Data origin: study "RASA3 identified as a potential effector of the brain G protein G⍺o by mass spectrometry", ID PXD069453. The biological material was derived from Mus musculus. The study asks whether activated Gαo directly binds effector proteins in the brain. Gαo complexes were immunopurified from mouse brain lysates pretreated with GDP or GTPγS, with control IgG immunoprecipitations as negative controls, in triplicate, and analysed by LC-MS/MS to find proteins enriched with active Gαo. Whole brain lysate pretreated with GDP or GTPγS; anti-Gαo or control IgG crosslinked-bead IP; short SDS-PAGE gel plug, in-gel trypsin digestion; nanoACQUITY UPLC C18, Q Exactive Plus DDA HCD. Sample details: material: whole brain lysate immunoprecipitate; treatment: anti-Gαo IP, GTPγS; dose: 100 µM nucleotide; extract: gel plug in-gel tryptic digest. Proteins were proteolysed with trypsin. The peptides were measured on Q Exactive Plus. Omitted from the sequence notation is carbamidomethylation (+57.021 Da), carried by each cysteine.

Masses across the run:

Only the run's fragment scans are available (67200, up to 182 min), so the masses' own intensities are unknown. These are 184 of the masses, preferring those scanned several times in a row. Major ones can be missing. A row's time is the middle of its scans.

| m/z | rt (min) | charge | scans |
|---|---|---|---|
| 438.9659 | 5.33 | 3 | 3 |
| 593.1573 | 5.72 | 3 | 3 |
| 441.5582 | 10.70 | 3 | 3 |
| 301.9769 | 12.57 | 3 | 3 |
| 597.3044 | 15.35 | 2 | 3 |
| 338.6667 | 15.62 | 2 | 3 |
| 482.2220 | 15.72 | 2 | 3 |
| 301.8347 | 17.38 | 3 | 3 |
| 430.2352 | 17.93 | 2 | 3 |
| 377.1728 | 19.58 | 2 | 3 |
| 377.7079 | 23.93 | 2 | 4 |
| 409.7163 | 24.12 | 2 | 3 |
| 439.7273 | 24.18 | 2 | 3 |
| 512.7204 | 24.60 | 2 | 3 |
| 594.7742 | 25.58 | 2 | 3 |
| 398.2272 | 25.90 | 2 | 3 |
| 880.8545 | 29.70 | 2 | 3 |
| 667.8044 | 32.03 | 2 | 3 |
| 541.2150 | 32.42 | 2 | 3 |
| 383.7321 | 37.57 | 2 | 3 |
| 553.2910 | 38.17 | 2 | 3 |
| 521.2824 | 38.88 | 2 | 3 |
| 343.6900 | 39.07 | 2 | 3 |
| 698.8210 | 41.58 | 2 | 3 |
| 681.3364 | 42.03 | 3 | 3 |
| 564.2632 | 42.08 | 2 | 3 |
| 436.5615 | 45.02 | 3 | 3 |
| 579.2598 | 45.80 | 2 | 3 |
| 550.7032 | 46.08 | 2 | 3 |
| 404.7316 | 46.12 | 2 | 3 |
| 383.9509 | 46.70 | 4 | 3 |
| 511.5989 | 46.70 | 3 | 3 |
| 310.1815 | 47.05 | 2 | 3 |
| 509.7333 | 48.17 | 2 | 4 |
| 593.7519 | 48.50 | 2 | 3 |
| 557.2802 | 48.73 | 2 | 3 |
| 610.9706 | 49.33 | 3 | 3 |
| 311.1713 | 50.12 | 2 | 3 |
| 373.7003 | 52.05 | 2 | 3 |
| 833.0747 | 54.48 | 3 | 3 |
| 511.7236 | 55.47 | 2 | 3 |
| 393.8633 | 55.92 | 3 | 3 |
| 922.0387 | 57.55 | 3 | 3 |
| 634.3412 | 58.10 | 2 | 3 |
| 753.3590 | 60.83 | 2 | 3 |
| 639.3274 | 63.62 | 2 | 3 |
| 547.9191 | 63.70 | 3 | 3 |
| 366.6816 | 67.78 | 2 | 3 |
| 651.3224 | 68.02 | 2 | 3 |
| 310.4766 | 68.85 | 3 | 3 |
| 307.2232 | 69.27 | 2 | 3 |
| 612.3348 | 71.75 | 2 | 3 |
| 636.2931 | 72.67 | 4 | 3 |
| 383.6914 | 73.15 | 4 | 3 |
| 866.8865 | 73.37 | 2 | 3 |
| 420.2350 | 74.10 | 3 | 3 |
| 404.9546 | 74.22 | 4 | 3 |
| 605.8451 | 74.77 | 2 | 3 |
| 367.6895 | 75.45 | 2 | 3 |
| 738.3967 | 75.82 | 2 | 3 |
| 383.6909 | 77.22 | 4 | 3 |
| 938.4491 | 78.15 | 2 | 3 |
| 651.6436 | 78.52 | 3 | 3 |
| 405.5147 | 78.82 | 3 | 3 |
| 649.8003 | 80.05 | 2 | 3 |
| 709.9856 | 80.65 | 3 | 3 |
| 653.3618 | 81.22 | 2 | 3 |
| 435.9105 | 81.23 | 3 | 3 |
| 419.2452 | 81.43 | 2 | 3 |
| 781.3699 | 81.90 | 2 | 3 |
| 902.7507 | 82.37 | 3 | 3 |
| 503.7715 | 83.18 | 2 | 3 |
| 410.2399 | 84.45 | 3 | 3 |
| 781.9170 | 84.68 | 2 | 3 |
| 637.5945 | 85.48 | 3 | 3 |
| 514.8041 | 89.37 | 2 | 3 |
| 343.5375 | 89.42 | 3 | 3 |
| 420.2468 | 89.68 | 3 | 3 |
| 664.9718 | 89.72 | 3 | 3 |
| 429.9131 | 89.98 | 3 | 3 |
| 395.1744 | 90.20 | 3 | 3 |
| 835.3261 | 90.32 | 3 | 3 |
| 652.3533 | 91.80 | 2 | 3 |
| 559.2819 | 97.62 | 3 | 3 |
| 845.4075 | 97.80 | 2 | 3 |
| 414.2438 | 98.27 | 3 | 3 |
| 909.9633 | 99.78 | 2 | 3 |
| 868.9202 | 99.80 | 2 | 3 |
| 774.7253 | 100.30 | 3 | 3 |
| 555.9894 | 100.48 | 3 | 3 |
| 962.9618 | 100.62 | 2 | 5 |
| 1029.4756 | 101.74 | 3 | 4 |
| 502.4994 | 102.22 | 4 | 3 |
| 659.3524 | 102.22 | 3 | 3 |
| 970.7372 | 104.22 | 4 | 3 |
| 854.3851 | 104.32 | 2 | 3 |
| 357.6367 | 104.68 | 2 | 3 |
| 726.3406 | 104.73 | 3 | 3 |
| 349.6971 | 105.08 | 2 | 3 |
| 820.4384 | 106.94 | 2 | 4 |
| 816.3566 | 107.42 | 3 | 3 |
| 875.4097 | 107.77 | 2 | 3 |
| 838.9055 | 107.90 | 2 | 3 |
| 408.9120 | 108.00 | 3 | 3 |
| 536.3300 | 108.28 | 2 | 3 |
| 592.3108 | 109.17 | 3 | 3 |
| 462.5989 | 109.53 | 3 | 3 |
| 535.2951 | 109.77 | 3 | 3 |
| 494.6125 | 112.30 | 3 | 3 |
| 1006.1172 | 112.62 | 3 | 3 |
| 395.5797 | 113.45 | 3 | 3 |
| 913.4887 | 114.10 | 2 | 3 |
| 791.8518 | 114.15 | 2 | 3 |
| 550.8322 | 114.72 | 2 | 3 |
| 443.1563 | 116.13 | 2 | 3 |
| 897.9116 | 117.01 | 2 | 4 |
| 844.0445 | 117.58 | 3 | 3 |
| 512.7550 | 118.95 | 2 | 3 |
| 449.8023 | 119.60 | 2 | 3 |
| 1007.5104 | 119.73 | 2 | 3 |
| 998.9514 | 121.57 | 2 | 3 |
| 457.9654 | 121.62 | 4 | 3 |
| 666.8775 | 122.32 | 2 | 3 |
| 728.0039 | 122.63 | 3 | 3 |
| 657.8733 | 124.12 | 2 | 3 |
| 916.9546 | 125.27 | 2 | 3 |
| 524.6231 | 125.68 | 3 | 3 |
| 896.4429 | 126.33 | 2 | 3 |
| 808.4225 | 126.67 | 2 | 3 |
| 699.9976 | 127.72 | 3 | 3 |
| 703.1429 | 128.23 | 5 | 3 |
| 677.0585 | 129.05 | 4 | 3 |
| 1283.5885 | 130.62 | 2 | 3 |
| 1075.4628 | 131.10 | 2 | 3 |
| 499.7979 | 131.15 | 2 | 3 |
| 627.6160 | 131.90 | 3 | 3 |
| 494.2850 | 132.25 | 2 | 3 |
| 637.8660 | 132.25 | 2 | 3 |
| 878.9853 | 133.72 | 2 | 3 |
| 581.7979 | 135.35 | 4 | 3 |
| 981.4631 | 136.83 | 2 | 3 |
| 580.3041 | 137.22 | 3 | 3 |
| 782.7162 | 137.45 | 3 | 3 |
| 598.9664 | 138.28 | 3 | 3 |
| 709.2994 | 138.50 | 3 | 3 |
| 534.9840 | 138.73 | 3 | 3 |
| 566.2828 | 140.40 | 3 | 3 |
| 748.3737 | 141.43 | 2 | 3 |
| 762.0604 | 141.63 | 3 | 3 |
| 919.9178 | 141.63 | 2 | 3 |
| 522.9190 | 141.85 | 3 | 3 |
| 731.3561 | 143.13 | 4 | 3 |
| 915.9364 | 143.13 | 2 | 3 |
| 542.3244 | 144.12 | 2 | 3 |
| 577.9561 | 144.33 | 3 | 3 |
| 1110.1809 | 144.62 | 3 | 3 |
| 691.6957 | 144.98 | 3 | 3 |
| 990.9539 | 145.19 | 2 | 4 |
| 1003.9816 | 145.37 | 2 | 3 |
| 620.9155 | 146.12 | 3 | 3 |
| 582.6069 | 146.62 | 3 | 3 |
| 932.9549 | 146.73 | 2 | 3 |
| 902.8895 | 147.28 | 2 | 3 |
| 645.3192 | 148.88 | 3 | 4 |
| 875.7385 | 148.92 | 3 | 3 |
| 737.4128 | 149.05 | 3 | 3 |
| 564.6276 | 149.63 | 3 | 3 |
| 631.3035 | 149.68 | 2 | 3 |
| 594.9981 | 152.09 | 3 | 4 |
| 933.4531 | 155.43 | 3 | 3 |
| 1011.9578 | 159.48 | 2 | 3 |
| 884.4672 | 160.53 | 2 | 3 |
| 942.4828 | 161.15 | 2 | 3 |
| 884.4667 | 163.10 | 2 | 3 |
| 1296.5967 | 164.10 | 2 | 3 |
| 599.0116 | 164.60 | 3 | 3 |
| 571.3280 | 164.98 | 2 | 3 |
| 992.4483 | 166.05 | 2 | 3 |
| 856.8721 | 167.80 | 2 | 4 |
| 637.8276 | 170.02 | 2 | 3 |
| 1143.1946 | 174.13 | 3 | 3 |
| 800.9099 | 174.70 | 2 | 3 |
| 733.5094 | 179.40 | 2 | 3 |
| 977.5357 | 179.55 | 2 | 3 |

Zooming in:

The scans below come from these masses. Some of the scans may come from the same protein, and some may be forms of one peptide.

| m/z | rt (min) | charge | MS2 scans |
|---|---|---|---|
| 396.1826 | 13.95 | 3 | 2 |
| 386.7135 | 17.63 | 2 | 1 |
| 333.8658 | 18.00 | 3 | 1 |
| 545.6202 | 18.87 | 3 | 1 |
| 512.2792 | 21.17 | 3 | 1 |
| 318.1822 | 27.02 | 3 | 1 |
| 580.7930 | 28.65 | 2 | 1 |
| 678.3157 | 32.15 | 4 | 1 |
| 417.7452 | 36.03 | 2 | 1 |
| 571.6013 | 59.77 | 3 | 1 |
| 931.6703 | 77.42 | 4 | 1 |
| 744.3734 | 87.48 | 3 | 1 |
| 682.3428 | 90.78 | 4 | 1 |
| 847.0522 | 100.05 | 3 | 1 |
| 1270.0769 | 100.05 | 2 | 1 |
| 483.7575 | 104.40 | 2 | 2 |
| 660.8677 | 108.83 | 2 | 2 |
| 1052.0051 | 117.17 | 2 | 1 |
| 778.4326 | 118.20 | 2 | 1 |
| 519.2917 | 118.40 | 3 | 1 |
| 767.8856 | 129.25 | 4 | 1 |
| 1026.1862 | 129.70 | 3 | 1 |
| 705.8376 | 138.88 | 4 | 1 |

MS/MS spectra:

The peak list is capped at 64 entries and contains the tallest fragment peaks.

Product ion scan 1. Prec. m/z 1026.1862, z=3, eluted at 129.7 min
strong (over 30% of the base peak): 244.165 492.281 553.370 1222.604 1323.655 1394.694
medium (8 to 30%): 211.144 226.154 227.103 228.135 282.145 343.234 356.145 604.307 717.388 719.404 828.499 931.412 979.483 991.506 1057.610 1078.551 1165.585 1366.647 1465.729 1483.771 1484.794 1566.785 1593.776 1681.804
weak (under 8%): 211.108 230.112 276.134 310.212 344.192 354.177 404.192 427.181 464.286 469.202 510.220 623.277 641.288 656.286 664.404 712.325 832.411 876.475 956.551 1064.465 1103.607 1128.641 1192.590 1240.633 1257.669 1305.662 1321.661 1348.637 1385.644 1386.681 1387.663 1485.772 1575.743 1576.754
Identified fragments: [(244.165, "y2+"), (343.234, "y3+"), (553.370, "y5+"), (828.499, "y7+"), (956.551, "y8+"), (1057.610, "y9+"), (1128.641, "y10+"), (1257.669, "y11+"), (1483.771, "y13+"), (228.135, "b2+"), (719.404, "b7+"), (1103.607, "b11+"), (1305.662, "b13+"), (1593.776, "b16+"), (226.154, "y2-H2O+"), (664.404, "y6-NH3+"), (211.108, "b2-NH3+"), (1575.743, "b16-H2O+"), (1576.754, "b16-NH3+"), (282.145, "internal PPS"), (310.212, "internal PIV"), (356.145, "internal PEE"), (404.192, "internal QFQ"), (427.181, "internal PEEA"), (492.281, "internal PPSPL"), (656.286, "internal PEEATQ")]
Proposed peptide: VQPPSPLPSSIDSNSSPEEATQFQPIVPK [highly likely]
Likely co-fragmented peptide: GTGGVDTAATGSVFDISNLDR/2 at m/z 1026.99, with y5+ 604.307, y6+ 717.388, y7+ 832.411, y8+ 979.483, y9+ 1078.551, y10+ 1165.585, y11+ 1222.604, y12+ 1323.655, y13+ 1394.694, y14+ 1465.729, y15+ 1566.785, y16+ 1681.804

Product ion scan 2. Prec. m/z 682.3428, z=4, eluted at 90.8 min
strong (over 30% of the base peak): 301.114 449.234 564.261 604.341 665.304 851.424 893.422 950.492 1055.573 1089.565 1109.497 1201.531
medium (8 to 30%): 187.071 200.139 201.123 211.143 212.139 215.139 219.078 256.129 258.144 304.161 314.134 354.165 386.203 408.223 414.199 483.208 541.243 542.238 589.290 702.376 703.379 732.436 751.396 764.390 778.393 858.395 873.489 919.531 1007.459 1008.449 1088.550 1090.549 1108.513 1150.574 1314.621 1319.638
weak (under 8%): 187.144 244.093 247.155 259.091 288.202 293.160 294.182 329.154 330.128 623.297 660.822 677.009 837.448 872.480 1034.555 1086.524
Identified fragments: [(449.234, "y4+"), (564.261, "y5+"), (665.304, "y6+"), (778.393, "y7+"), (893.422, "y8+"), (1008.449, "y9+"), (1109.497, "y10+"), (1319.638, "y12+"), (258.144, "b3+"), (851.424, "b16-NH3++"), (256.129, "internal GTP"), (314.134, "internal PTD")]
Proposed peptide: VGTPTDIHSEKELPITN[Deamidated]DITDSSQK [more likely than not]; VGTPTDIHSEKELPITNDITDSSQK with an M+1 precursor [less likely]
The 1 Da shift has two readings: isotope or deamidation.

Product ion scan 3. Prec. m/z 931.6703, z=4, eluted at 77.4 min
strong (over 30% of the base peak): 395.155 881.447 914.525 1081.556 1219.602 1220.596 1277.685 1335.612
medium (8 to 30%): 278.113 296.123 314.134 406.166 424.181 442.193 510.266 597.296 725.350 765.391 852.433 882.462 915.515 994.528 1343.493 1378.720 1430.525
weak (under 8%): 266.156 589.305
Identified fragments: [(510.266, "y4+"), (597.296, "y5+"), (725.350, "y6+"), (881.447, "y8+"), (994.528, "y9+"), (1081.556, "y10+"), (1277.685, "y12+"), (1378.720, "y13+"), (314.134, "b3-H2O+"), (442.193, "b4-H2O+")]
Proposed peptide: ETTQPETCDGHGCETVSPSNSATPVSLGVQSPEHK [about even]

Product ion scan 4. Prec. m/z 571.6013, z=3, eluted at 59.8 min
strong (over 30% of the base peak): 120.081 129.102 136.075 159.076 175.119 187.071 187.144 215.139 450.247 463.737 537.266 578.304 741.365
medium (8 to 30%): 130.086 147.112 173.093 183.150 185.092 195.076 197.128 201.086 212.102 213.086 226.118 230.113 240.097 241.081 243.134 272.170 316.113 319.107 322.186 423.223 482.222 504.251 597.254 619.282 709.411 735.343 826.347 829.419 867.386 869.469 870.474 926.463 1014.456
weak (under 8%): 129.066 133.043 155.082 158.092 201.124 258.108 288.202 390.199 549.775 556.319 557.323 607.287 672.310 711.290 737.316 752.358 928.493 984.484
Identified fragments: [(175.119, "y1+"), (322.186, "y2+"), (450.247, "y3+"), (578.304, "y4+"), (741.365, "y5+"), (869.469, "y6+"), (984.484, "y7+"), (549.775, "y8++"), (607.287, "y9++"), (258.108, "b2+"), (158.092, "y1-NH3+"), (240.097, "b2-H2O+"), (241.081, "b2-NH3+"), (482.222, "b4-H2O+"), (597.254, "b5-H2O+"), (711.290, "b6-H2O+"), (230.113, "a2+"), (120.081, "imm. F"), (136.075, "imm. Y"), (870.474, "y6+ isotope")]
Proposed peptide: QELEDNDKYQQFR [almost certain]

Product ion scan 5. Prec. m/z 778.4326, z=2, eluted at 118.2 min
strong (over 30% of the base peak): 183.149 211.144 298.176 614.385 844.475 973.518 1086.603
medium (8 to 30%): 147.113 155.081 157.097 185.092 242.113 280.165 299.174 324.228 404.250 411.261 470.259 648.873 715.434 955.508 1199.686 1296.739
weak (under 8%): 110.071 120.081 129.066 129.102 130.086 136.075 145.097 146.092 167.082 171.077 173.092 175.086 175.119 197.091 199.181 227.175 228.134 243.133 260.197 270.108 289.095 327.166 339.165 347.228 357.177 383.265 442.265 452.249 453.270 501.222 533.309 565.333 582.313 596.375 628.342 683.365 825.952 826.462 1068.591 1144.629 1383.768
Identified fragments: [(147.113, "y1+"), (260.197, "y2+"), (347.228, "y3+"), (404.250, "y4+"), (614.385, "y6+"), (715.434, "y7+"), (844.475, "y8+"), (973.518, "y9+"), (1086.603, "y10+"), (1199.686, "y11+"), (1296.739, "y12+"), (648.873, "y12++"), (1383.768, "y13+"), (173.092, "b2+"), (357.177, "b4+"), (470.259, "b5+"), (129.102, "y1-H2O+"), (130.086, "y1-NH3+"), (596.375, "y6-H2O+"), (826.462, "y8-H2O+"), (955.508, "y9-H2O+"), (1068.591, "y10-H2O+"), (155.081, "b2-H2O+"), (242.113, "b3-H2O+"), (339.165, "b4-H2O+"), (452.249, "b5-H2O+"), (565.333, "b6-H2O+"), (145.097, "a2+"), (442.265, "a5+"), (157.097, "internal SP-CO"), (167.082, "internal SP-H2O"), (183.149, "internal PL-CO"), (185.092, "internal SP"), (199.181, "internal LI-CO"), (211.144, "internal PL"), (227.175, "internal LI"), (243.133, "internal IE"), (280.165, "internal SPL-H2O"), (298.176, "internal SPL"), (324.228, "internal PLI"), (411.261, "internal SPLI"), (453.270, "internal PLIE"), (582.313, "internal PLIEE")]
Proposed peptide: ATSPLIEETPIGSIK [almost certain]

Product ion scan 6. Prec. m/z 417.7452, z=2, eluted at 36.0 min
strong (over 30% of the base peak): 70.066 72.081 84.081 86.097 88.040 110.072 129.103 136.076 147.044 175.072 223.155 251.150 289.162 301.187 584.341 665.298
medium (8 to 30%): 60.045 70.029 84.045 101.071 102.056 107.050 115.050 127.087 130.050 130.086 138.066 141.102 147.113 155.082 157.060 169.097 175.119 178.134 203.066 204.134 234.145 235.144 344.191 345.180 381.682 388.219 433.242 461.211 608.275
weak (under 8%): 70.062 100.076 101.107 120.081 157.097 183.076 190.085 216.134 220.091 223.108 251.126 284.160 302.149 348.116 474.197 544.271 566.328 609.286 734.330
Identified fragments: [(147.113, "y1+"), (204.134, "y2+"), (301.187, "y3+"), (388.219, "y4+"), (584.341, "y6+"), (251.150, "b2+"), (129.103, "y1-H2O+"), (130.086, "y1-NH3+"), (284.160, "y3-NH3+"), (235.144, "y5-H2O++"), (566.328, "y6-H2O+"), (223.155, "a2+"), (60.045, "imm. S"), (70.066, "imm. P"), (72.081, "imm. V"), (84.081, "imm. K-NH3"), (86.097, "imm. L/I"), (101.107, "imm. K"), (110.072, "imm. H")]
Proposed peptide: HLPVSPGK [almost certain]

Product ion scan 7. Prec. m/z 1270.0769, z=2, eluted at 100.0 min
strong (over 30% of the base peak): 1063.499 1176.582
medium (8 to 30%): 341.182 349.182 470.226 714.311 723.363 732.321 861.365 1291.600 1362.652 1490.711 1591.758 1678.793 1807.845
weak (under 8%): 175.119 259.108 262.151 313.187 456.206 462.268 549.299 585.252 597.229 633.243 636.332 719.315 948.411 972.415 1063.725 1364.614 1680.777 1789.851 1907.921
Identified fragments: [(175.119, "y1+"), (262.151, "y2+"), (349.182, "y3+"), (462.268, "y4+"), (549.299, "y5+"), (636.332, "y6+"), (723.363, "y7+"), (1063.499, "y10+"), (1176.582, "y11+"), (1362.652, "y13+"), (1490.711, "y14+"), (1591.758, "y15+"), (1678.793, "y16+"), (1807.845, "y17+"), (732.321, "b7+"), (861.365, "b8+"), (259.108, "b2-H2O+"), (714.311, "b7-H2O+"), (341.182, "internal PSGV"), (470.226, "internal PSGVE")]
Proposed peptide: EFDPSGVESTQADLPNESSSLSSR [almost certain]

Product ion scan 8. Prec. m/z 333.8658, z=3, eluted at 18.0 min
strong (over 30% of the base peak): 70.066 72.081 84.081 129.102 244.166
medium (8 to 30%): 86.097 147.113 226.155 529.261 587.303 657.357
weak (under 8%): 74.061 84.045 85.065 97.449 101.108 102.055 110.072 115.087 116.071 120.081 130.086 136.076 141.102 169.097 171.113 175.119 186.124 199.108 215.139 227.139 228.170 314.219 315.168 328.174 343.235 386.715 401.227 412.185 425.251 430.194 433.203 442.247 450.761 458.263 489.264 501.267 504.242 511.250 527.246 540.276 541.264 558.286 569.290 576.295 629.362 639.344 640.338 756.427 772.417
Identified fragments: [(147.113, "y1+"), (74.061, "y1++"), (244.166, "y2+"), (343.235, "y3+"), (458.263, "y4+"), (587.303, "y5+"), (772.417, "y7+"), (386.715, "y7++"), (450.761, "y8++"), (228.170, "b2+"), (657.357, "b6+"), (756.427, "b7+"), (129.102, "y1-H2O+"), (130.086, "y1-NH3+"), (226.155, "y2-H2O+"), (227.139, "y2-NH3+"), (569.290, "y5-H2O+"), (442.247, "y8-NH3++"), (639.344, "b6-H2O+"), (640.338, "b6-NH3+"), (629.362, "a6+"), (186.124, "internal KG"), (314.219, "internal KGK"), (315.168, "internal GKE"), (430.194, "internal GKED"), (70.066, "imm. P"), (72.081, "imm. V"), (84.045, "imm. E-H2O"), (84.081, "imm. K-NH3"), (101.108, "imm. K"), (102.055, "imm. E")]
Proposed peptide: VKGKEDVPK [almost certain]

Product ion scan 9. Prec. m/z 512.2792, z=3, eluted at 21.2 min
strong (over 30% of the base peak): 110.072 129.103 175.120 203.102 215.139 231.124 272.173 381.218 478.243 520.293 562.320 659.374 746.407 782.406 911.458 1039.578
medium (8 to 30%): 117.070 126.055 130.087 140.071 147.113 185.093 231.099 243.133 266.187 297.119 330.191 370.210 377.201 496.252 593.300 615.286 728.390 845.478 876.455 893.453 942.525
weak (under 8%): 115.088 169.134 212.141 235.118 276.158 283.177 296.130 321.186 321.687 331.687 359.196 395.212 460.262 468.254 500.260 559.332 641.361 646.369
Identified fragments: [(147.113, "y1+"), (276.158, "y2+"), (377.201, "y3+"), (562.320, "y5+"), (659.374, "y6+"), (330.191, "y6++"), (746.407, "y7+"), (845.478, "y8+"), (942.525, "y9+"), (1039.578, "y10+"), (520.293, "y10++"), (231.099, "b2+"), (359.196, "b3+"), (496.252, "b4+"), (593.300, "b5+"), (395.212, "b7++"), (876.455, "b8+"), (129.103, "y1-H2O+"), (130.087, "y1-NH3+"), (641.361, "y6-H2O+"), (321.186, "y6-H2O++"), (728.390, "y7-H2O+"), (478.243, "b4-H2O+"), (203.102, "a2+"), (468.254, "a4+"), (185.093, "internal SP"), (235.118, "internal HP"), (283.177, "internal PGK"), (370.210, "internal SPGK"), (110.072, "imm. H")]
Proposed peptide: TEKHPPVSPGKTEK [almost certain]

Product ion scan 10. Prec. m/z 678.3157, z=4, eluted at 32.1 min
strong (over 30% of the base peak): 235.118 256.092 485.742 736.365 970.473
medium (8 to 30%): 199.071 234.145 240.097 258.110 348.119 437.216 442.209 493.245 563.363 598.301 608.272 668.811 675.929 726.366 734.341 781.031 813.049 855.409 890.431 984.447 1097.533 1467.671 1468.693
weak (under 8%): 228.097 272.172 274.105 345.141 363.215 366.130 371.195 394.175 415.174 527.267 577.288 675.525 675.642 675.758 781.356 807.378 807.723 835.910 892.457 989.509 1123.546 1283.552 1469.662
Identified fragments: [(234.145, "y2+"), (394.175, "y3+"), (493.245, "y4+"), (608.272, "y5+"), (736.365, "y6+"), (437.216, "y7++"), (970.473, "y8+"), (485.742, "y8++"), (835.910, "y14++"), (813.049, "y21+++"), (274.105, "b3+"), (855.409, "y7-H2O+"), (256.092, "b3-H2O+"), (235.118, "internal PH"), (345.141, "internal TQD"), (363.215, "internal PHK")]
Proposed peptide: GSEPSTEHSQKEVTQDPHKDVCSK [highly likely]

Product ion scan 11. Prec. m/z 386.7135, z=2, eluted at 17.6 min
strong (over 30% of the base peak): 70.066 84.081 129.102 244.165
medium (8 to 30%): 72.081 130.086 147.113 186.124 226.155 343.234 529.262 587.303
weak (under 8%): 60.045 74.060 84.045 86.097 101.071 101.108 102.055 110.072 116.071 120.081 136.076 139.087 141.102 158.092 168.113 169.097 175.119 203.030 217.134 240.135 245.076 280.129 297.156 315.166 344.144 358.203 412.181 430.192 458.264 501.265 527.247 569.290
Against scan 8, the neutral mass is about 227.16 Da lighter. Shared peaks include scan 8's y1+, y2+, y3+, y4+ and y5+. Shifted by that mass: that scan's b6+ to 430.192 (b4+ here), b7+ to 529.262 (b5+ here).
Identified fragments: [(147.113, "y1+"), (244.165, "y2+"), (343.234, "y3+"), (458.264, "y4+"), (587.303, "y5+"), (358.203, "y6++"), (186.124, "b2+"), (315.166, "b3+"), (430.192, "b4+"), (529.262, "b5+"), (129.102, "y1-H2O+"), (130.086, "y1-NH3+"), (226.155, "y2-H2O+"), (569.290, "y5-H2O+"), (168.113, "b2-H2O+"), (169.097, "b2-NH3+"), (297.156, "b3-H2O+"), (412.181, "b4-H2O+"), (501.265, "a5+"), (245.076, "internal ED"), (344.144, "internal EDV"), (70.066, "imm. P"), (72.081, "imm. V"), (84.045, "imm. E-H2O"), (84.081, "imm. K-NH3"), (101.108, "imm. K"), (102.055, "imm. E")]
Proposed peptide: GKEDVPK [almost certain]

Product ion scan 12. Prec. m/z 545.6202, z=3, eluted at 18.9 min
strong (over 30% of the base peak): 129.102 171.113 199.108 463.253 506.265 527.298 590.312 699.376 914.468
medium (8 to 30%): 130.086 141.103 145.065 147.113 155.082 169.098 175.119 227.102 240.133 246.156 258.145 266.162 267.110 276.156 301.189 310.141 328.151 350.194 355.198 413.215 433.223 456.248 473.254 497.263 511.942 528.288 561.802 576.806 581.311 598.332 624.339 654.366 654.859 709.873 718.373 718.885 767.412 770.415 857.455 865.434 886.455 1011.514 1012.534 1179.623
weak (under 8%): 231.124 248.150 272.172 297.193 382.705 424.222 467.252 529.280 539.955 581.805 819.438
Identified fragments: [(147.113, "y1+"), (276.156, "y2+"), (413.215, "y3+"), (598.332, "y5+"), (699.376, "y6+"), (350.194, "y6++"), (770.415, "y7+"), (857.455, "y8+"), (914.468, "y9+"), (1011.514, "y10+"), (506.265, "y10++"), (1179.623, "y12+"), (590.312, "y12++"), (654.366, "y13++"), (718.885, "y14++"), (767.412, "y15++"), (511.942, "y15+++"), (199.108, "b2+"), (328.151, "b3+"), (456.248, "b4+"), (624.339, "b6+"), (865.434, "b9+"), (433.223, "b9++"), (129.102, "y1-H2O+"), (130.086, "y1-NH3+"), (258.145, "y2-H2O+"), (581.311, "y5-NH3+"), (497.263, "y10-H2O++"), (581.805, "y12-NH3++"), (709.873, "y14-H2O++"), (310.141, "b3-H2O+"), (424.222, "b9-H2O++"), (171.113, "a2+"), (539.955, "parent-NH3+++"), (141.103, "internal PA-CO"), (155.082, "internal PG"), (169.098, "internal PA"), (227.102, "internal PE"), (266.162, "internal KH"), (267.110, "internal HE"), (297.193, "internal KPA"), (355.198, "internal PEK")]
Proposed peptide: TPEKPAPGSATGKHEK [almost certain]

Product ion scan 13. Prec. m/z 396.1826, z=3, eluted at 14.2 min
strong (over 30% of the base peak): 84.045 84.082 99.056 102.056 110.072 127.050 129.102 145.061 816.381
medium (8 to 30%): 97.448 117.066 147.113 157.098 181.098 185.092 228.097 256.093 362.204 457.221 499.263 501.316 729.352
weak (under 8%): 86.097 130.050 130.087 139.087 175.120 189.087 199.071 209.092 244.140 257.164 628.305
Identified fragments: [(147.113, "y1+"), (362.204, "y3+"), (499.263, "y4+"), (628.305, "y5+"), (729.352, "y6+"), (816.381, "y7+"), (457.221, "y8++"), (145.061, "b2+"), (129.102, "y1-H2O+"), (130.087, "y1-NH3+"), (127.050, "b2-H2O+"), (256.093, "b3-H2O+"), (117.066, "a2+"), (157.098, "internal PS-CO"), (185.092, "internal PS"), (189.087, "internal ST"), (84.045, "imm. E-H2O"), (84.082, "imm. K-NH3"), (102.056, "imm. E"), (110.072, "imm. H")]
Proposed peptide: GSEPSTEHSQK [almost certain]

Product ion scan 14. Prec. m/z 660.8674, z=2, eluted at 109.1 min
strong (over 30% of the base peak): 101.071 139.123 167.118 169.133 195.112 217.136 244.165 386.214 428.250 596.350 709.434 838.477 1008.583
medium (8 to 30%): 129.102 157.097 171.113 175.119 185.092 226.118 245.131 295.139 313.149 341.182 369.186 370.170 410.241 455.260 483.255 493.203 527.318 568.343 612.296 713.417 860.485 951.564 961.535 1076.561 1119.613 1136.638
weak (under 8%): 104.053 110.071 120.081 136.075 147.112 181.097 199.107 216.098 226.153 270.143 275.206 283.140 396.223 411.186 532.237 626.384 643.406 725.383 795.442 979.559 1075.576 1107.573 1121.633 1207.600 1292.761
Identified fragments: [(175.119, "y1+"), (386.214, "y3+"), (596.350, "y5+"), (709.434, "y6+"), (838.477, "y7+"), (951.564, "y8+"), (1008.583, "y9+"), (1136.638, "y10+"), (185.092, "b2+"), (313.149, "b3+"), (370.170, "b4+"), (483.255, "b5+"), (612.296, "b6+"), (725.383, "b7+"), (369.186, "y3-NH3+"), (1119.613, "y10-NH3+"), (295.139, "b3-H2O+"), (157.097, "a2+"), (455.260, "a5+"), (171.113, "internal GL"), (226.118, "internal PQ"), (283.140, "internal PQG"), (396.223, "internal PQGL"), (101.071, "imm. Q")]
Proposed peptide: SPQGLELPLPNR [almost certain]

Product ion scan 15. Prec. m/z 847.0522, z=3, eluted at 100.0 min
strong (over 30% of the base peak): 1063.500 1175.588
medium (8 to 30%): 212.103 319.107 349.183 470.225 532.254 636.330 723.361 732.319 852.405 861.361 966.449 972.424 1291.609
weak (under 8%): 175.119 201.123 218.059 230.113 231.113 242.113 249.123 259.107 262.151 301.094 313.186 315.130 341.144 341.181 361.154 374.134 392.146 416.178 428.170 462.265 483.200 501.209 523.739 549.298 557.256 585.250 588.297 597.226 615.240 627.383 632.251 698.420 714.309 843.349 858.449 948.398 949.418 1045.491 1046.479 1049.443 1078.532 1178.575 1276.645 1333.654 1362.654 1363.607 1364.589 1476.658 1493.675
The same neutral mass as scan 7, at another charge and at about the same time. Recurring here: scan 7's y2+, y3+, y4+, y5+, y6+, y7+, y10+ and y13+.
Identified fragments: [(175.119, "y1+"), (262.151, "y2+"), (349.183, "y3+"), (462.265, "y4+"), (549.298, "y5+"), (636.330, "y6+"), (723.361, "y7+"), (852.405, "y8+"), (966.449, "y9+"), (1063.500, "y10+"), (532.254, "y10++"), (1291.609, "y12+"), (1362.654, "y13+"), (392.146, "b3+"), (732.319, "b7+"), (861.361, "b8+"), (948.398, "b9+"), (1049.443, "b10+"), (1476.658, "b14+"), (949.418, "y9-NH3+"), (1045.491, "y10-H2O+"), (1046.479, "y10-NH3+"), (523.739, "y10-NH3++"), (259.107, "b2-H2O+"), (374.134, "b3-H2O+"), (615.240, "b6-H2O+"), (714.309, "b7-H2O+"), (843.349, "b8-H2O+"), (249.123, "a2+"), (201.123, "internal SL"), (212.103, "internal PN"), (230.113, "internal TQ"), (242.113, "internal PSG"), (315.130, "internal QAD"), (341.144, "internal PNE"), (341.181, "internal PSGV"), (416.178, "internal TQAD"), (470.225, "internal PSGVE"), (557.256, "internal PSGVES")]
Proposed peptide: EFDPSGVESTQADLPNESSSLSSR [almost certain]

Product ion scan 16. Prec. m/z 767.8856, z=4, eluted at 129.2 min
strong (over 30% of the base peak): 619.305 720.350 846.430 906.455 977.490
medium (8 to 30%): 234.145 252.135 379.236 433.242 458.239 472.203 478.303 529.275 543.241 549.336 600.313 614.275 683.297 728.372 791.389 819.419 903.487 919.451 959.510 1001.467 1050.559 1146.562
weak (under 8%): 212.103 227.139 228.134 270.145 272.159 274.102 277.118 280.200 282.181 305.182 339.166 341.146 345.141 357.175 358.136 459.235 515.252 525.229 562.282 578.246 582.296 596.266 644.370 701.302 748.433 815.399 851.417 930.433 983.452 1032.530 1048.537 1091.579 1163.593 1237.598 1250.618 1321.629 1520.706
Identified fragments: [(234.145, "y2+"), (305.182, "y3+"), (433.242, "y4+"), (562.282, "y5+"), (619.305, "y6+"), (720.350, "y7+"), (819.419, "y8+"), (906.455, "y9+"), (977.490, "y10+"), (1048.537, "y11+"), (1321.629, "y14+"), (272.159, "b3+"), (458.239, "b4+"), (529.275, "b5+"), (600.313, "b6+"), (728.372, "b7+"), (815.399, "b8+"), (930.433, "b9+"), (1001.467, "b10+"), (582.296, "b6-H2O+"), (983.452, "b10-H2O+"), (252.135, "internal APT-H2O"), (270.145, "internal APT"), (274.102, "internal SDA"), (282.181, "internal PLA"), (345.141, "internal ASDA"), (357.175, "internal PTAS"), (379.236, "internal APPL"), (472.203, "internal PTASD"), (478.303, "internal PPLAV"), (543.241, "internal PTASDA"), (549.336, "internal PPLAVA")]
Proposed peptide: SALWAAQSDAPPLAVAPTASDAASVTGEQASK [almost certain]

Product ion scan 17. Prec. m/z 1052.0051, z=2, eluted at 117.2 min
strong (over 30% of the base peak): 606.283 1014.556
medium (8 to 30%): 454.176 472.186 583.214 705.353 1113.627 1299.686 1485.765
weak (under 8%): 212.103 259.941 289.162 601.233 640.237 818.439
Identified fragments: [(289.162, "y2+"), (606.283, "y5+"), (705.353, "y6+"), (818.439, "y7+"), (1014.556, "y9+"), (1113.627, "y10+"), (1299.686, "y12+"), (1485.765, "y14+"), (472.186, "b5-NH3+"), (601.233, "b6-NH3+")]
Proposed peptide: QMAGTEGEGEVPVLVTSENR [highly likely]

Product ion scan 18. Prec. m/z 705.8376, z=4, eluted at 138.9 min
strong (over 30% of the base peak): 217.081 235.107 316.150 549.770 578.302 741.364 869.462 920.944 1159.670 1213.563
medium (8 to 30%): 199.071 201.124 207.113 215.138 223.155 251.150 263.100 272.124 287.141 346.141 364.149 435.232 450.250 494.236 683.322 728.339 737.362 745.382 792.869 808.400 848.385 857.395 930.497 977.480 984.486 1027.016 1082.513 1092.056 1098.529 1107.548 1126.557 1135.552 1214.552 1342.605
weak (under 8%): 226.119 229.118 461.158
Relative to scan 4, the neutral mass is about 1107.54 Da heavier. Recurring here: that scan's y3+, y4+, y5+, y6+, y7+ and y8++.
Identified fragments: [(450.250, "y3+"), (578.302, "y4+"), (741.364, "y5+"), (869.462, "y6+"), (435.232, "y6++"), (984.486, "y7+"), (1098.529, "y8+"), (549.770, "y8++"), (1213.563, "y9+"), (1342.605, "y10+"), (728.339, "y11++"), (792.869, "y12++"), (920.944, "y14++"), (977.480, "y15++"), (1027.016, "y16++"), (683.322, "b12++"), (848.385, "y13-NH3++"), (1126.557, "y18-NH3++"), (272.124, "b3-H2O+"), (199.071, "internal TD-H2O"), (201.124, "internal EV-CO"), (207.113, "internal FS-CO"), (217.081, "internal TD"), (229.118, "internal EV"), (235.107, "internal FS"), (263.100, "internal DF"), (316.150, "internal SEV"), (346.141, "internal TDF-H2O"), (364.149, "internal TDF")]
Proposed peptide: TSTDFSEVIKQELEDNDKYQQFR [almost certain]

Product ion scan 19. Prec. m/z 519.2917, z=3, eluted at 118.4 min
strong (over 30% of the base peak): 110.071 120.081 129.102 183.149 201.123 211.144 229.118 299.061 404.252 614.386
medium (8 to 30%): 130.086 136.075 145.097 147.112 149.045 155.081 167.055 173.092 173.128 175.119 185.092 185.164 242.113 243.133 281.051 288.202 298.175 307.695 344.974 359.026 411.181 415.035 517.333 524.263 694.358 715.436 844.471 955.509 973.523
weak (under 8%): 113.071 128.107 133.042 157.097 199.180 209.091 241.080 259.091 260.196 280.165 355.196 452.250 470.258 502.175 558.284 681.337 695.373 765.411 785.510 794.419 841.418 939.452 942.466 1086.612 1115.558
The same neutral mass as scan 5, in a different charge state and at about the same time. The peaks in common include scan 5's y1+, y2+, y4+, y6+, y7+, y8+, y9+ and y10+.
Identified fragments: [(147.112, "y1+"), (260.196, "y2+"), (404.252, "y4+"), (517.333, "y5+"), (614.386, "y6+"), (307.695, "y6++"), (715.436, "y7+"), (844.471, "y8+"), (973.523, "y9+"), (1086.612, "y10+"), (173.092, "b2+"), (470.258, "b5+"), (841.418, "b8+"), (942.466, "b9+"), (129.102, "y1-H2O+"), (130.086, "y1-NH3+"), (955.509, "y9-H2O+"), (155.081, "b2-H2O+"), (242.113, "b3-H2O+"), (452.250, "b5-H2O+"), (145.097, "a2+"), (280.165, "internal SPL-H2O"), (298.175, "internal SPL"), (355.196, "internal PIGS")]
Proposed peptide: ATSPLIEETPIGSIK [almost certain]

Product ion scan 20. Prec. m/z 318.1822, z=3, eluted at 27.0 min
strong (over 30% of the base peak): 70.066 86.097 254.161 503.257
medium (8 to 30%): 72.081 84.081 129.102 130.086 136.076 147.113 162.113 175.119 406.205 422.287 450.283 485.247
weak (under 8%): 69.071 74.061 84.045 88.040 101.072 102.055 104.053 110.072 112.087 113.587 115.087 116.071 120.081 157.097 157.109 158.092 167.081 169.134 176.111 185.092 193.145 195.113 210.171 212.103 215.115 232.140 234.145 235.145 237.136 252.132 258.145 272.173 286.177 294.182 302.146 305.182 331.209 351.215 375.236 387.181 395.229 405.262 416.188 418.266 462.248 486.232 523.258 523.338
Identified fragments: [(175.119, "y1+"), (232.140, "y2+"), (406.205, "y4+"), (503.257, "y5+"), (252.132, "y5++"), (254.161, "b2+"), (351.215, "b3+"), (176.111, "b3++"), (450.283, "b4+"), (157.109, "y1-H2O+"), (158.092, "y1-NH3+"), (215.115, "y2-NH3+"), (302.146, "y3-NH3+"), (485.247, "y5-H2O+"), (486.232, "y5-NH3+"), (237.136, "b2-NH3+"), (422.287, "a4+"), (157.097, "internal PS-CO"), (167.081, "internal PS-H2O"), (185.092, "internal PS"), (195.113, "internal PP"), (294.182, "internal PPV"), (70.066, "imm. P"), (72.081, "imm. V"), (112.087, "imm. R-NH3")]
Proposed peptide: RPPVPSSGR [almost certain]

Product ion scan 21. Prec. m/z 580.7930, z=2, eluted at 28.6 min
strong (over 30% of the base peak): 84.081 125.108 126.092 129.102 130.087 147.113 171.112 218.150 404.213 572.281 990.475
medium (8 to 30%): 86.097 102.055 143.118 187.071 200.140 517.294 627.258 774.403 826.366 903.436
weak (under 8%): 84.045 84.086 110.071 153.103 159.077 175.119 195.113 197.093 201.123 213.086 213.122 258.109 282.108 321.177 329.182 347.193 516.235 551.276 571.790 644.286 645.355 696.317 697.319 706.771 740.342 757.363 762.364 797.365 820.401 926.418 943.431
Identified fragments: [(147.113, "y1+"), (218.150, "y2+"), (347.193, "y3+"), (404.213, "y4+"), (517.294, "y5+"), (645.355, "y6+"), (774.403, "y7+"), (903.436, "y8+"), (990.475, "y9+"), (171.112, "b1+"), (516.235, "b4+"), (644.286, "b5+"), (757.363, "b6+"), (943.431, "b8+"), (129.102, "y1-H2O+"), (130.087, "y1-NH3+"), (200.140, "y2-H2O+"), (201.123, "y2-NH3+"), (329.182, "y3-H2O+"), (627.258, "b5-NH3+"), (740.342, "b6-NH3+"), (797.365, "b7-NH3+"), (926.418, "b8-NH3+"), (143.118, "a1+"), (571.790, "parent-H2O++"), (572.281, "parent-NH3++"), (159.077, "internal GE-CO"), (187.071, "internal GE"), (258.109, "internal EQ"), (84.045, "imm. E-H2O"), (84.081, "imm. K-NH3"), (86.097, "imm. L/I"), (102.055, "imm. E")]
Proposed peptide: [Acetyl]-KSEEQIGEAK [highly likely]

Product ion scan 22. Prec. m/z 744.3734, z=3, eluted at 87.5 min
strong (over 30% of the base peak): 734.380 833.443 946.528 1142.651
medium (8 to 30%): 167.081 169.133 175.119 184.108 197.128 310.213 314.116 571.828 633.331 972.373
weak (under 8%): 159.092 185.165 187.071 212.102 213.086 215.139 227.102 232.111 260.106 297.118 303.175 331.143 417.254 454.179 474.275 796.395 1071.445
Compared with scan 17, this peptide measures about 128.10 Da heavier. Moved by the same mass: that scan's y2+ to 417.254 (y3+ here), y5+ to 734.380 (y6+ here), y6+ to 833.443 (y7+ here), y7+ to 946.528 (y8+ here), y9+ to 1142.651 (y10+ here).
Identified fragments: [(417.254, "y3+"), (633.331, "y5+"), (734.380, "y6+"), (833.443, "y7+"), (946.528, "y8+"), (1142.651, "y10+"), (571.828, "y10++"), (260.106, "b2+"), (331.143, "b3+"), (314.116, "b3-NH3+"), (972.373, "b10-H2O+"), (1071.445, "b11-H2O+"), (232.111, "a2+"), (169.133, "internal VP-CO"), (187.071, "internal EG"), (197.128, "internal VP"), (310.213, "internal PVL")]
Proposed peptide: QMAGTEGEGEVPVLVTSENRK [highly likely]

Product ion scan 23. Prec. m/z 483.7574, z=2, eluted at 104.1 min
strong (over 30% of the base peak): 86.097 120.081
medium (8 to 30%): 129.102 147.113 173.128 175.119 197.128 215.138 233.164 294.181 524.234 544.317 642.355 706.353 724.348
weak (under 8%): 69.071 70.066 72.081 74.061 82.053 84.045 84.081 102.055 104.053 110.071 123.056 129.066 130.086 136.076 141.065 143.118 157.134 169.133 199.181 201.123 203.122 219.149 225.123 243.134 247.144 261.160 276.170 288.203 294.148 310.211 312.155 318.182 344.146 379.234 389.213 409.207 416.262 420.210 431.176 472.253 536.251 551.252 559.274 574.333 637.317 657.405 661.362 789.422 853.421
Identified fragments: [(175.119, "y1+"), (389.213, "y3+"), (536.251, "y4+"), (706.353, "y6+"), (853.421, "y7+"), (261.160, "b2+"), (318.182, "b3+"), (472.253, "y4-CH4SO+"), (642.355, "y6-CH4SO+"), (789.422, "y7-CH4SO+"), (233.164, "a2+"), (72.081, "imm. V"), (86.097, "imm. L/I"), (104.053, "imm. M"), (120.081, "imm. F")]
Proposed peptide: IFGLM[Oxidation]VDR [almost certain]

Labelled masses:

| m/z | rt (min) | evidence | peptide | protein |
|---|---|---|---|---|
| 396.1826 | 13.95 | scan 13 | GSEPSTEHSQK | Ank2 |
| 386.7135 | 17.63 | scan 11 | GKEDVPK | Ank2 |
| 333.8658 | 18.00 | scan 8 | VKGKEDVPK | Ank2 |
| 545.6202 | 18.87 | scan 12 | TPEKPAPGSATGKHEK | Ank2 |
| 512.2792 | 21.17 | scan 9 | TEKHPPVSPGKTEK | Ank2 |
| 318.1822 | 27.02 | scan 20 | RPPVPSSGR | Ank2 |
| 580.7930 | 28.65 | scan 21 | [Acetyl]-KSEEQIGEAK | Ank2 |
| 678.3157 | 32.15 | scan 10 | GSEPSTEHSQKEVTQDPHKDVCSK | Ank2 |
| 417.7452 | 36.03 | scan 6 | HLPVSPGK | Ank2 |
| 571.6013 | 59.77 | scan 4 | QELEDNDKYQQFR | Ank2 |
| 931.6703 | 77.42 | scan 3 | ETTQPETCDGHGCETVSPSNSATPVSLGVQSPEHK (uncertain) | Ank2, if the peptide is right |
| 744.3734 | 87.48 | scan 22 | QMAGTEGEGEVPVLVTSENRK | Ank2 |
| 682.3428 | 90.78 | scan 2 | VGTPTDIHSEKELPITN[Deamidated]DITDSSQK (uncertain) | Ank2 |
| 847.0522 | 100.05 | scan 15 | EFDPSGVESTQADLPNESSSLSSR | Ank2 |
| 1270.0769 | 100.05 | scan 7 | EFDPSGVESTQADLPNESSSLSSR | Ank2 |
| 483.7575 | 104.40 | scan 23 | IFGLM[Oxidation]VDR | Ank2 |
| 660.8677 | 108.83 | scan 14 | SPQGLELPLPNR | Ank2 |
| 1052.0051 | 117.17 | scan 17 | QMAGTEGEGEVPVLVTSENR | Ank2 |
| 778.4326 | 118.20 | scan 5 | ATSPLIEETPIGSIK | Ank2 |
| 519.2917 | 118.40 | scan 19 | ATSPLIEETPIGSIK | Ank2 |
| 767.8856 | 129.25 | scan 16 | SALWAAQSDAPPLAVAPTASDAASVTGEQASK | Ank2 |
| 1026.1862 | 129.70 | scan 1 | VQPPSPLPSSIDSNSSPEEATQFQPIVPK | Ank2 |
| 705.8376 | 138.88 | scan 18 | TSTDFSEVIKQELEDNDKYQQFR | Ank2 |

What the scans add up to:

- Scans 1, 2, 4, 5, 6, 7, 8, 9, 10, 11, 12, 13, 14, 15, 16, 17, 18, 19, 20, 21, 22 and 23: 20 peptides of Ankyrin-2 (Ank2, Q8C8R3). These scans cover residues 1720-1734, 1758-1766, 1873-1895, 1905-1928, 2095-2117, 2216-2225, 2230-2254, 2262-2285, 2364-2375, 2598-2618, 2649-2677, 2786-2809, 2958-2989 and 3023-3030 of its 3898 residues. Scan 3 may belong here too.